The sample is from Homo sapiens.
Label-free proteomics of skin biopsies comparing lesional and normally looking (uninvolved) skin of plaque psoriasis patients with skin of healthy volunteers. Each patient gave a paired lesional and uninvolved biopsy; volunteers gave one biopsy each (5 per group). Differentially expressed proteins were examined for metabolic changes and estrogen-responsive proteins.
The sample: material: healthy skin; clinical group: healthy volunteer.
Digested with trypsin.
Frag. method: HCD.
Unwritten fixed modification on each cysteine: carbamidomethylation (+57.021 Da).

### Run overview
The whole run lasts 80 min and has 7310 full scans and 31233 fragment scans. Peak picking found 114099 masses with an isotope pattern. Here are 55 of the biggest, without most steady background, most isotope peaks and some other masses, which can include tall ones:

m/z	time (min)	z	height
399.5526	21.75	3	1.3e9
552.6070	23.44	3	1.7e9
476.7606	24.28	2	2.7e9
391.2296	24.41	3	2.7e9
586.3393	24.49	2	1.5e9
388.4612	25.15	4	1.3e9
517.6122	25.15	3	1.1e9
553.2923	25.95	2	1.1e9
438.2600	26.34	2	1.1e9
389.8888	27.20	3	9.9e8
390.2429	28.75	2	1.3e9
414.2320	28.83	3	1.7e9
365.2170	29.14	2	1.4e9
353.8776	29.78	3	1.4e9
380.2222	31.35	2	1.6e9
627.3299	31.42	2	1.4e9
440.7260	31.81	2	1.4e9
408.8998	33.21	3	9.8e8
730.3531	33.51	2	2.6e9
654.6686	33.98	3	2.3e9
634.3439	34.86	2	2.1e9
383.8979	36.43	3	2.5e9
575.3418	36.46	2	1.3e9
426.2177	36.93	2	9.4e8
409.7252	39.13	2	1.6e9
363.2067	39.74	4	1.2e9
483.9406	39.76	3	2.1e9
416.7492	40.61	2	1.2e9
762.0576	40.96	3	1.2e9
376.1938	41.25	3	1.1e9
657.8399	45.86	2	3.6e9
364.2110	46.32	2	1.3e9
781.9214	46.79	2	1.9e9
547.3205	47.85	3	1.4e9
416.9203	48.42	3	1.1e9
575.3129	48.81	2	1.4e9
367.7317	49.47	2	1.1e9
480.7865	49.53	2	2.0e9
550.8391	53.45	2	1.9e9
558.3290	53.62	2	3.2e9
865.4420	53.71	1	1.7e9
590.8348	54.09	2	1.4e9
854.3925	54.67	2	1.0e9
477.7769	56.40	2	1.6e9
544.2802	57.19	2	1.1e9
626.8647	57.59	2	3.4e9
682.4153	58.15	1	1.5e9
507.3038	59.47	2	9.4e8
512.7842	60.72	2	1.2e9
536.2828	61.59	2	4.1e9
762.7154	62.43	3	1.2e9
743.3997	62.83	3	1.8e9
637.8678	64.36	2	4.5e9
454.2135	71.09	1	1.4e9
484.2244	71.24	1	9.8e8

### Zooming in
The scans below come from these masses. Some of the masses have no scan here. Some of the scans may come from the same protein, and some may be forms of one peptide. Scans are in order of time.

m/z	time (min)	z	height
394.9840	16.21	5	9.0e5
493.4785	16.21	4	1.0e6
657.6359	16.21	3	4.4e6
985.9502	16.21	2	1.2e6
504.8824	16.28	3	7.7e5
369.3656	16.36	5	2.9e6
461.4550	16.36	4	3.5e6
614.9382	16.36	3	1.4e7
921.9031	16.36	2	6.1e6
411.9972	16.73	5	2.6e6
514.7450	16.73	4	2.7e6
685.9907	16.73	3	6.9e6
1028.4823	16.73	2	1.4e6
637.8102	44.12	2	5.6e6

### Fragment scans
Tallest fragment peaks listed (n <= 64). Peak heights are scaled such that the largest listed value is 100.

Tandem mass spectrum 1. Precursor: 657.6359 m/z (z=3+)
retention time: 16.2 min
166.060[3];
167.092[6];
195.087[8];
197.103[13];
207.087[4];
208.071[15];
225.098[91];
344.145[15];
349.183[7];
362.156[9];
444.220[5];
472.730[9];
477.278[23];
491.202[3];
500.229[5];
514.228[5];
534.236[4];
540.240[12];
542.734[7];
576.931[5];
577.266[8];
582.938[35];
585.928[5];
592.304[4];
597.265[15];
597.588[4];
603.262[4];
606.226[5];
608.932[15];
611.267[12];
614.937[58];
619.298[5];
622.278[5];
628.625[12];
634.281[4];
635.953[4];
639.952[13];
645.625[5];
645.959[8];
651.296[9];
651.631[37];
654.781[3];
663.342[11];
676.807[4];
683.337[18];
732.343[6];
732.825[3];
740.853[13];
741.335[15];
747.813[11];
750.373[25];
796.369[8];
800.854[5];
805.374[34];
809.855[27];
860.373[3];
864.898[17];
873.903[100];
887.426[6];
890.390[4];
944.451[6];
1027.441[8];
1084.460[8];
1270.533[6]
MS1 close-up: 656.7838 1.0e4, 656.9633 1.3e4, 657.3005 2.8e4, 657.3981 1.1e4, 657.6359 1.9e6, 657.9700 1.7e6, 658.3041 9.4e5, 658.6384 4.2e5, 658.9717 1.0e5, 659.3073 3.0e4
Best candidate: SHHEDRAGHGHSADSSRK, 99%
Source protein: Filaggrin (FLG, P20930)
Fragment matches:
873.903	y16 2+
225.098	b2
651.631	parent-H2O 3+
582.938	y16 3+
805.374	y15 2+
750.373	y7
477.278	y4
683.337	y13 2+
864.898	y16-H2O 2+
344.145	b3-H2O
197.103	a2
740.853	y14 2+
611.267	b11 2+
628.625	y17 3+
747.813	b14 2+
663.342	y6
362.156	b3
472.730	y9 2+
796.369	y15-H2O 2+
1084.460	b10
195.087	internal GH
1027.441	b9
542.734	b10 2+
944.451	y9
732.343	y14-NH3 2+
167.092	internal GH-CO
887.426	y8
514.228	b9 2+
444.220	y8 2+
606.226	b5
207.087	b2-H2O
890.390	b8
592.304	y5
654.781	b12 2+
491.202	b4

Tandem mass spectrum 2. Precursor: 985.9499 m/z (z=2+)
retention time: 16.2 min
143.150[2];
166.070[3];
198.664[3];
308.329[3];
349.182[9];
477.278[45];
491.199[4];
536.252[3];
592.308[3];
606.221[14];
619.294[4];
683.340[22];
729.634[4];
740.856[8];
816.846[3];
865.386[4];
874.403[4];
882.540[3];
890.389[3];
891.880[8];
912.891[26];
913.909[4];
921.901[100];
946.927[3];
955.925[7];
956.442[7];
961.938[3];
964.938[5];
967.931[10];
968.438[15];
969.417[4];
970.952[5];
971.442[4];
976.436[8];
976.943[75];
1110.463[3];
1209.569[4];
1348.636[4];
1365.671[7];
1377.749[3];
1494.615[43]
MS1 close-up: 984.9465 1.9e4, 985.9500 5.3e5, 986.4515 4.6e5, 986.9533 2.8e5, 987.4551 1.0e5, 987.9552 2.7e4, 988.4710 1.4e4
The same neutral mass as scan 1, at another charge and at about the same time. Shared peaks include scan 1's b4, b5, b8, y4, y5, y13 2+ and y14 2+.
Best candidate: SHHEDRAGHGHSADSSRK, 90%
Source protein: Filaggrin (FLG, P20930)
Fragment matches:
976.943	parent-H2O 2+
477.278	y4
1494.615	b14
912.891	b17 2+
683.340	y13 2+
606.221	b5
740.856	y14 2+
1365.671	y13
865.386	y16-NH3 2+
1348.636	y13-NH3
491.199	b4
1209.569	y12
890.389	b8
592.308	y5

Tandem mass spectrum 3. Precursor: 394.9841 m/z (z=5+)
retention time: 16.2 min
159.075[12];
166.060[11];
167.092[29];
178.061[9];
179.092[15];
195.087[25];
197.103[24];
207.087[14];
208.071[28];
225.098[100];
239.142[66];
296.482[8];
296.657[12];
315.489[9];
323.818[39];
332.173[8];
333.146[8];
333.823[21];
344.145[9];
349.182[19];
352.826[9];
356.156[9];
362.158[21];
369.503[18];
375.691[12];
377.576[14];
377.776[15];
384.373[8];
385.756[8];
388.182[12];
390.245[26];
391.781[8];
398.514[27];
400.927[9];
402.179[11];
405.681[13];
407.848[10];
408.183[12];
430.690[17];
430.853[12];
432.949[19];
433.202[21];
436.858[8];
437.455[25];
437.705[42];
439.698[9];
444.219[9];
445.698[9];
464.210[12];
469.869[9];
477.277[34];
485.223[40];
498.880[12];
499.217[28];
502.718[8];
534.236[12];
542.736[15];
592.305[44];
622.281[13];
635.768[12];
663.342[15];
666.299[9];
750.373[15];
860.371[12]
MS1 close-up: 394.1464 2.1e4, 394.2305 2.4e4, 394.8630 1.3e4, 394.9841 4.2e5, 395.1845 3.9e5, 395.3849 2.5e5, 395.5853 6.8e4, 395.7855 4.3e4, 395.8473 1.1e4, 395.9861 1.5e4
The same neutral mass as scan 1, at another charge and at about the same time. The peaks in common include scan 1's b2, b3, b10 2+, y4, y5, y6, y7 and y8 2+.
Best candidate: SHHEDRAGHGHSADSSRK, 99%
Source protein: Filaggrin (FLG, P20930)
Fragment matches:
225.098	b2
239.142	y4 2+
592.305	y5
477.277	y4
167.092	internal GH-CO
390.245	y3
195.087	internal GH
197.103	a2
362.158	b3
377.776	y17 5+ M+1
663.342	y6
542.736	b10 2+
750.373	y7
377.576	y17 5+
207.087	b2-H2O
375.691	y7 2+
498.880	b14 3+
159.075	internal SA
408.183	b7-H2O 2+
296.657	y5 2+
407.848	b11 3+
344.145	b3-H2O
315.489	y9 3+
445.698	b8 2+
444.219	y8 2+
436.858	b12 3+
296.482	y8 3+
332.173	y6 2+

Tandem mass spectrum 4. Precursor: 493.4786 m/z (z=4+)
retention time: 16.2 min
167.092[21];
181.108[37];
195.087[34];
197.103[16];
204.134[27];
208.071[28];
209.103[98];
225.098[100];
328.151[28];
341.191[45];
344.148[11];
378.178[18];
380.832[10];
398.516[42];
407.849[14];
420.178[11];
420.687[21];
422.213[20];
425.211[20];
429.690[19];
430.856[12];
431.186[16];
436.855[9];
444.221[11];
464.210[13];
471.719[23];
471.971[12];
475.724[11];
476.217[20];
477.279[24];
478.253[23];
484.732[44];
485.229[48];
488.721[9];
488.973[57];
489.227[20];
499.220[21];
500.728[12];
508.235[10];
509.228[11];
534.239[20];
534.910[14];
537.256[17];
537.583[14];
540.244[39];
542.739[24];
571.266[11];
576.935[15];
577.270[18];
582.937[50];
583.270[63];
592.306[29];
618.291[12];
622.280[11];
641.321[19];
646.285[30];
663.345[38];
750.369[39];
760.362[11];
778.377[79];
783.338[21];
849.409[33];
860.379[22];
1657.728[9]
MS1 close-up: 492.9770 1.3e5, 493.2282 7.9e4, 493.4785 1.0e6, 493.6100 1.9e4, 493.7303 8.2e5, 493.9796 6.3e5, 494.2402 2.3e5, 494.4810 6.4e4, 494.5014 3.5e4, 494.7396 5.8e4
The same neutral mass as scan 1, at another charge and at about the same time. Shared peaks include that scan's b2, b10 2+, y4, y5, y6, y7, y8 2+ and y16 3+.
Best candidate: SHHEDRAGHGHSADSSRK, 90%
Source protein: Filaggrin (FLG, P20930)
Fragment matches:
225.098	b2
583.270	y16 3+ M+1
488.973	parent-H2O 4+
582.937	y16 3+
750.369	y7
663.345	y6
592.306	y5
477.279	y4
542.739	b10 2+
471.719	y17 4+
489.227	parent-NH3 4+
537.256	y15 3+
197.103	a2
407.849	b11 3+
471.971	y17 4+ M+1
344.148	b3-H2O
444.221	y8 2+
436.855	b12 3+
Further peaks fit a co-eluting peptide: HAHYHHGK (2+, m/z 493.74): y2 204.134, b2 209.103, y3 341.191, y4 478.253, b4 509.228, y5 641.321, b5 646.285, y6 778.377, y7 849.409

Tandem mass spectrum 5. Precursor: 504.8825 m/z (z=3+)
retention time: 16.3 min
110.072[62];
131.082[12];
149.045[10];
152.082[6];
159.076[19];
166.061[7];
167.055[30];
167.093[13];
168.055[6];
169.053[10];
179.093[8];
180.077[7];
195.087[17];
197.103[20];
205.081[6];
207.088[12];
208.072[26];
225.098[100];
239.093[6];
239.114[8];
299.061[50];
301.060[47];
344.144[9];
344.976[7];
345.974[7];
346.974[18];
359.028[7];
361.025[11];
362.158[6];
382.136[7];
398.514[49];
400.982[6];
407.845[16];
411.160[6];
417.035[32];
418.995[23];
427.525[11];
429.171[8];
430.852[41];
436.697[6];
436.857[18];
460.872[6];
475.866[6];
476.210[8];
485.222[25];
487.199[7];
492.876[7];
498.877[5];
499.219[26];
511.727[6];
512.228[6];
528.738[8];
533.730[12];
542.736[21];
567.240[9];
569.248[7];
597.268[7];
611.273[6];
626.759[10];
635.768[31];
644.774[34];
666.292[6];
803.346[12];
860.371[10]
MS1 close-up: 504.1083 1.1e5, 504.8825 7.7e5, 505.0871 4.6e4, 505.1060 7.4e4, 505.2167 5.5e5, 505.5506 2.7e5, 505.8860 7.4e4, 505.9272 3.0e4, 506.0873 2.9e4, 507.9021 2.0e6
Relative to scan 3, this peptide measures about 458.26 Da lighter. Recurring here: scan 3's b2, b3 and b10 2+. Shifted by that mass: that scan's y6 to 205.081 (y2 here).
Best candidate: SHHEDRAGHGHSAD, 75%; anything else, 25%
Source protein: Filaggrin (FLG, P20930), if the peptide is right
Fragment matches:
225.098	b2
110.072	imm. H
644.774	y12 2+
635.768	y12-H2O 2+
542.736	b10 2+
197.103	a2
207.088	b2-H2O
533.730	b10-H2O 2+
567.240	y11-H2O 2+
344.144	b3-H2O
429.171	y4
382.136	internal HED
436.697	b8-H2O 2+
512.228	y10 2+ M+1
362.158	b3
511.727	y10 2+
411.160	y4-H2O
611.273	b11 2+
205.081	y2
498.877	parent-H2O 3+

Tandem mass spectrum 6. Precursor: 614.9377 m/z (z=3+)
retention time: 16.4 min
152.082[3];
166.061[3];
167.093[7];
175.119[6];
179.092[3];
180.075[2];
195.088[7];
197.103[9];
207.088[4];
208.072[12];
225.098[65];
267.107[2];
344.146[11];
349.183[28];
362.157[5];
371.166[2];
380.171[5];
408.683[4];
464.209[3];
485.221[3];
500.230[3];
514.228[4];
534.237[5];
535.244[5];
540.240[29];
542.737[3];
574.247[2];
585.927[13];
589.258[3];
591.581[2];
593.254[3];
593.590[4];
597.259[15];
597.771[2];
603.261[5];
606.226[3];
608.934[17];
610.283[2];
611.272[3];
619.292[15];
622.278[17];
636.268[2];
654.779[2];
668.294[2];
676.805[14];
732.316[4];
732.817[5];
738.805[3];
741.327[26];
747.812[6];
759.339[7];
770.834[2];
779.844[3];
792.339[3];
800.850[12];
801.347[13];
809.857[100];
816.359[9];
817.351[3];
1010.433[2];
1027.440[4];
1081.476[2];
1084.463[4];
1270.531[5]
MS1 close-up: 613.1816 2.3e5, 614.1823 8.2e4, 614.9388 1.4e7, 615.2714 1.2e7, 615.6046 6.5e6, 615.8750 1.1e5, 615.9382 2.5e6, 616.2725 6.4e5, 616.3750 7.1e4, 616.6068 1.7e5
Against scan 3, this peptide measures about 128.09 Da lighter. The peaks in common include that scan's b2, b3 and b10 2+. Shifted by that mass, divided by the ion's charge: that scan's y4 to 349.183 (y3 here), y5 to 464.209 (y4 here), y6 to 535.244 (y5 here), y7 to 622.278 (y6 here), y8 2+ to 380.171 (y7 2+ here).
Best candidate: SHHEDRAGHGHSADSSR, 99%
Source protein: Filaggrin (FLG, P20930)
Fragment matches:
809.857	y15 2+
225.098	b2
540.240	y15 3+
349.183	y3
741.327	y14 2+
622.278	y6
608.934	parent-H2O 3+
619.292	y12 2+
676.805	y13 2+
801.347	y15-NH3 2+
585.927	y16 3+
800.850	y15-H2O 2+
344.146	b3-H2O
197.103	a2
816.359	y8
195.088	internal GH
167.093	internal GH-CO
759.339	y7
747.812	b14 2+
175.119	y1
380.171	y7 2+
732.817	y14-NH3 2+
535.244	y5
362.157	b3
732.316	y14-H2O 2+
408.683	y8 2+
207.088	b2-H2O
1084.463	b10
514.228	b9 2+
1027.440	b9
611.272	b11 2+
606.226	b5
464.209	y4
542.737	b10 2+
738.805	b14-H2O 2+
267.107	internal HE
371.166	y7-H2O 2+
610.283	y12-H2O 2+
654.779	b12 2+
668.294	y13-NH3 2+
1081.476	y11
1010.433	y10

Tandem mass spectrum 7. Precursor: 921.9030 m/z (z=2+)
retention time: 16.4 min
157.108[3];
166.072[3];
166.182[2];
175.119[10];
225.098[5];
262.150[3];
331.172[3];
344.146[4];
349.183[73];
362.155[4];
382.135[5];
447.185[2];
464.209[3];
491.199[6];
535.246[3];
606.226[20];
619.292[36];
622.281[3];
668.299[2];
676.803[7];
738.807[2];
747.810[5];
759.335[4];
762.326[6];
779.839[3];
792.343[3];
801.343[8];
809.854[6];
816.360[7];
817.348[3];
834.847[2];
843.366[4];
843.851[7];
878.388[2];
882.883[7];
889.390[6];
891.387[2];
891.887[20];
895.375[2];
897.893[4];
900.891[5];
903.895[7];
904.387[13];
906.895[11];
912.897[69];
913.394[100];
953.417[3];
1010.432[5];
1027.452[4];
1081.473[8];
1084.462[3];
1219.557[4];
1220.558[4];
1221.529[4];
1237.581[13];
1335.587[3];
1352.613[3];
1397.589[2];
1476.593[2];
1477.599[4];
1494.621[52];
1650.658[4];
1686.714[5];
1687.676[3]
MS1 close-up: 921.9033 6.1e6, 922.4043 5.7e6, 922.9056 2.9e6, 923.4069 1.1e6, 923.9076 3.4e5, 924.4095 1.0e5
The same neutral mass as scan 6, in a different charge state and at about the same time. Shared peaks include scan 6's y6, y7, y8, y10, y11, y12 2+, y13 2+ and y15 2+.
Best candidate: SHHEDRAGHGHSADSSR, 99%
Source protein: Filaggrin (FLG, P20930)
Fragment matches:
913.394	parent-NH3 2+
349.183	y3
912.897	parent-H2O 2+
1494.621	b14
619.292	y12 2+
606.226	b5
1237.581	y12
175.119	y1
1081.473	y11
801.343	y15-NH3 2+
676.803	y13 2+
816.360	y8
809.854	y15 2+
762.326	b6
491.199	b4
1010.432	y10
225.098	b2
747.810	b14 2+
382.135	internal HED
362.155	b3
1221.529	b11
1027.452	b9
759.335	y7
1650.658	b16-H2O
1220.558	y12-NH3
1477.599	b14-NH3
1219.557	y12-H2O
344.146	b3-H2O
953.417	y9
1352.613	y13
464.209	y4
622.281	y6
535.246	y5
1084.462	b10
157.108	y1-H2O
331.172	y3-H2O
1335.587	y13-NH3
262.150	y2
1476.593	b14-H2O
878.388	y16 2+
834.847	b16 2+
738.807	b14-H2O 2+
668.299	y13-NH3 2+
447.185	y4-NH3

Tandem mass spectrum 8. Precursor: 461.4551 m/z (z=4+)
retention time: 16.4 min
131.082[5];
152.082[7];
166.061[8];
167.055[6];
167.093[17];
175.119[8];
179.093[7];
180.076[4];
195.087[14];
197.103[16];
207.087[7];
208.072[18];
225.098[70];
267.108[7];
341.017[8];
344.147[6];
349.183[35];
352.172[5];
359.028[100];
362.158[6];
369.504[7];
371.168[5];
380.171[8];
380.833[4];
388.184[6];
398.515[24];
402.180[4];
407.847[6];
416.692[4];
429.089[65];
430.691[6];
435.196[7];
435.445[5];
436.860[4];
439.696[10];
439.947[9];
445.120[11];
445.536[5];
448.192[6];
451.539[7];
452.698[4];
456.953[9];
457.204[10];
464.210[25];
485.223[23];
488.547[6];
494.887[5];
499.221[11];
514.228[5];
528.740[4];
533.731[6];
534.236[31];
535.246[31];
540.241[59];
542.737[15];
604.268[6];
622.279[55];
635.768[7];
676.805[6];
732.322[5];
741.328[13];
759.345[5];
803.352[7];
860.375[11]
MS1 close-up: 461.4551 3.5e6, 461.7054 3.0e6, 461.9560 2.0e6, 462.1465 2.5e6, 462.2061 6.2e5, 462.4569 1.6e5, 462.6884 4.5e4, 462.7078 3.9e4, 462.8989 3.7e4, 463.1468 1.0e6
Same neutral mass as scan 6, in a different charge state and at about the same time. Recurring here: that scan's y4, y5, y6, y7, y7 2+, y13 2+, y14 2+ and y15 3+.
Best candidate: SHHEDRAGHGHSADSSR, 99%
Source protein: Filaggrin (FLG, P20930)
Fragment matches:
225.098	b2
540.241	y15 3+
622.279	y6
349.183	y3
535.246	y5
464.210	y4
167.093	internal GH-CO
197.103	a2
542.737	b10 2+
195.087	internal GH
741.328	y14 2+
457.204	parent-NH3 4+
439.696	y16 4+
439.947	y16 4+ M+1
456.953	parent-H2O 4+
175.119	y1
380.171	y7 2+
451.539	y13 3+
207.087	b2-H2O
267.108	internal HE
676.805	y13 2+
344.147	b3-H2O
604.268	y6-H2O
407.847	b11 3+
362.158	b3
533.731	b10-H2O 2+
759.345	y7
371.168	y7-H2O 2+
732.322	y14-H2O 2+
514.228	b9 2+
436.860	b12 3+

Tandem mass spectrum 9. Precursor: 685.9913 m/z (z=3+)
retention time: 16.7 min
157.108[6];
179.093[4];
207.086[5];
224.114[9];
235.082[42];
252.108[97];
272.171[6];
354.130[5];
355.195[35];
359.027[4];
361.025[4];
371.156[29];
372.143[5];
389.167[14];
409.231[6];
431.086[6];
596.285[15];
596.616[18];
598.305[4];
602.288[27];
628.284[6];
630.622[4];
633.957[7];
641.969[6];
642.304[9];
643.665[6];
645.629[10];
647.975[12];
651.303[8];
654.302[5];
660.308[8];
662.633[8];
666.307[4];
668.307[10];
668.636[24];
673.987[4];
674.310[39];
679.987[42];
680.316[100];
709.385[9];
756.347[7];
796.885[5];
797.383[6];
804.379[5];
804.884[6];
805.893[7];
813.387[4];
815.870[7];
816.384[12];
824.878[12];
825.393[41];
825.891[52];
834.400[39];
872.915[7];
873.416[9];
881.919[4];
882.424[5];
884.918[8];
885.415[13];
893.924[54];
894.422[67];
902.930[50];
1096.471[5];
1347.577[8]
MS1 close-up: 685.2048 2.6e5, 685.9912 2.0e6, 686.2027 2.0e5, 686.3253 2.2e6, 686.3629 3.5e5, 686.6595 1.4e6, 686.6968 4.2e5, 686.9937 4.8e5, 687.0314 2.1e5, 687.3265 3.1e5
Best candidate: NHHGSAQEQSRDGSRHPR, 90%
Source protein: Filaggrin (FLG, P20930)
Fragment matches:
680.316	parent-NH3 3+
252.108	b2
894.422	y16-NH3 2+
893.924	y16-H2O 2+
825.891	y15-NH3 2+
902.930	y16 2+
235.082	b2-NH3
679.987	parent-H2O 3+
825.393	y15-H2O 2+
834.400	y15 2+
355.195	y6 2+
371.156	b3-H2O
602.288	y16 3+
389.167	b3
647.975	y17 3+
224.114	a2
709.385	y6
1347.577	b12
805.893	y14 2+
797.383	y14-NH3 2+
272.171	y2
409.231	y3
157.108	y1-H2O
372.143	b3-NH3
796.885	y14-H2O 2+
598.305	y10 2+

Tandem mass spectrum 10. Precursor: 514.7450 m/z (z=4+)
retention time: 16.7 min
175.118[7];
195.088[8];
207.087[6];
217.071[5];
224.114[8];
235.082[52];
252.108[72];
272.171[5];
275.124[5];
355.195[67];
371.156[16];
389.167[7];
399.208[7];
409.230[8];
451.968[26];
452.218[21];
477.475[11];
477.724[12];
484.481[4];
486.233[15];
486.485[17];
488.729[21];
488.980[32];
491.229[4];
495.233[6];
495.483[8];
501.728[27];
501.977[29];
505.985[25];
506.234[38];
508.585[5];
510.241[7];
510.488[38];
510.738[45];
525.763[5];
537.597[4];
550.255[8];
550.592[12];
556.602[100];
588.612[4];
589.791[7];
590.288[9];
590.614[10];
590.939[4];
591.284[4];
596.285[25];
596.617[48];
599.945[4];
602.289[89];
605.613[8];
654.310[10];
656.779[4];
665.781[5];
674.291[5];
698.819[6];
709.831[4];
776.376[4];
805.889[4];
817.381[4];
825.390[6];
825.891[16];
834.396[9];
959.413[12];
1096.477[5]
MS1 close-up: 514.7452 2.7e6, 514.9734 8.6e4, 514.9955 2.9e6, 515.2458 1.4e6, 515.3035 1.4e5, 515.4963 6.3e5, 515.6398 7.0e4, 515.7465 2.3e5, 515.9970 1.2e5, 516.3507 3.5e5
The same neutral mass as scan 9, at another charge and at about the same time. Shared peaks include that scan's b2, b3, y2, y3, y6 2+, y14 2+, y15 2+ and y16 3+.
Best candidate: NHHGSAQEQSRDGSRHPR, 99%
Source protein: Filaggrin (FLG, P20930)
Fragment matches:
556.602	y15 3+
602.289	y16 3+
252.108	b2
355.195	y6 2+
235.082	b2-NH3
510.738	parent-NH3 4+ M+1
510.488	parent-NH3 4+
451.968	y16 4+
452.218	y16 4+ M+1
486.485	y17 4+ M+1
825.891	y15-NH3 2+
371.156	b3-H2O
486.233	y17 4+
654.310	y11-NH3 2+
834.396	y15 2+
590.288	y10-NH3 2+ M+1
195.088	b3 2+
224.114	a2
409.230	y3
389.167	b3
589.791	y10-NH3 2+
399.208	y10 3+
510.241	parent-H2O 4+
175.118	y1
825.390	y15-H2O 2+
508.585	y13 3+
525.763	y9-NH3 2+
665.781	b12-NH3 2+
275.124	internal HH
674.291	b12 2+
272.171	y2
537.597	y14 3+
805.889	y14 2+

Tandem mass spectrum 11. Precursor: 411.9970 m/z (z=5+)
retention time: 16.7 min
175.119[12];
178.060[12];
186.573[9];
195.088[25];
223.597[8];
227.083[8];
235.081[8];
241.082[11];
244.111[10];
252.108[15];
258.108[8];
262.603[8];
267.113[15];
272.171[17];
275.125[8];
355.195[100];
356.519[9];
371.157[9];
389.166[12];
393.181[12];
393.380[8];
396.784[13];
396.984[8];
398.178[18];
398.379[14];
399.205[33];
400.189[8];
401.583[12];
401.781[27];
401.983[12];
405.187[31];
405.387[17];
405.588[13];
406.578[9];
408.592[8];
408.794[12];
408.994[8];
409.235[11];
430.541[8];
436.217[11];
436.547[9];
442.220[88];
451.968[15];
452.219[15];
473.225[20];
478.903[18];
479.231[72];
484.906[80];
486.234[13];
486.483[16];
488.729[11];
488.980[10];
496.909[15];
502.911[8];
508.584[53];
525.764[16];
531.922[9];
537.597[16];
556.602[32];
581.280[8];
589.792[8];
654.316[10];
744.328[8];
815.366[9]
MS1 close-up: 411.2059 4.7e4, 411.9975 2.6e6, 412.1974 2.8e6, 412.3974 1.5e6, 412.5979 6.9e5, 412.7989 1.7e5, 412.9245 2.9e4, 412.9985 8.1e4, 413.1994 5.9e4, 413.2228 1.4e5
The same neutral mass as scan 10, at another charge and at about the same time. Recurring here: scan 10's b3 2+, y1, y2, y6 2+, y10 3+, y13 3+, y14 3+ and y15 3+.
Best candidate: NHHGSAQEQSRDGSRHPR, 99%
Source protein: Filaggrin (FLG, P20930)
Fragment matches:
355.195	y6 2+
442.220	y11 3+
484.906	y12 3+
508.584	y13 3+
399.205	y10 3+
556.602	y15 3+
195.088	b3 2+
272.171	y2
525.764	y9-NH3 2+
537.597	y14 3+
267.113	b5 2+
252.108	b2
175.119	y1
408.794	parent-NH3 5+ M+1
389.166	b3
654.316	y11-NH3 2+
371.157	b3-H2O
186.573	b3-NH3 2+
356.519	y9 3+
815.366	b15-H2O 2+
275.125	internal HH
408.592	parent-NH3 5+
223.597	b4 2+
258.108	b5-H2O 2+
589.792	y10-NH3 2+
235.081	b2-NH3
408.994	parent-NH3 5+ M+2

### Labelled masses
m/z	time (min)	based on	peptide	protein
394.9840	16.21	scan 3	SHHEDRAGHGHSADSSRK	FLG
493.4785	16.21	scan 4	SHHEDRAGHGHSADSSRK	FLG
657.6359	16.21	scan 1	SHHEDRAGHGHSADSSRK	FLG
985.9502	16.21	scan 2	SHHEDRAGHGHSADSSRK	FLG
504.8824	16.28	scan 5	SHHEDRAGHGHSAD (uncertain)	FLG, if the peptide is right
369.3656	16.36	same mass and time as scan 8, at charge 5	SHHEDRAGHGHSADSSR	FLG
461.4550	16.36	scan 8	SHHEDRAGHGHSADSSR	FLG
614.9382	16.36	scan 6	SHHEDRAGHGHSADSSR	FLG
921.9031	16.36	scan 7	SHHEDRAGHGHSADSSR	FLG
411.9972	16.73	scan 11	NHHGSAQEQSRDGSRHPR	FLG
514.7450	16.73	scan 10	NHHGSAQEQSRDGSRHPR	FLG
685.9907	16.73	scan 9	NHHGSAQEQSRDGSRHPR	FLG
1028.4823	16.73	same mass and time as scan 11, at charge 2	NHHGSAQEQSRDGSRHPR	FLG
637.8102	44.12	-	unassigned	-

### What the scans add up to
- Scans 1, 2, 3, 4, 6, 7, 8, 9, 10 and 11: 3 peptides of Filaggrin (FLG, P20930). These scans cover residues 644-679 of its 4061 residues. Scan 5 may belong here too.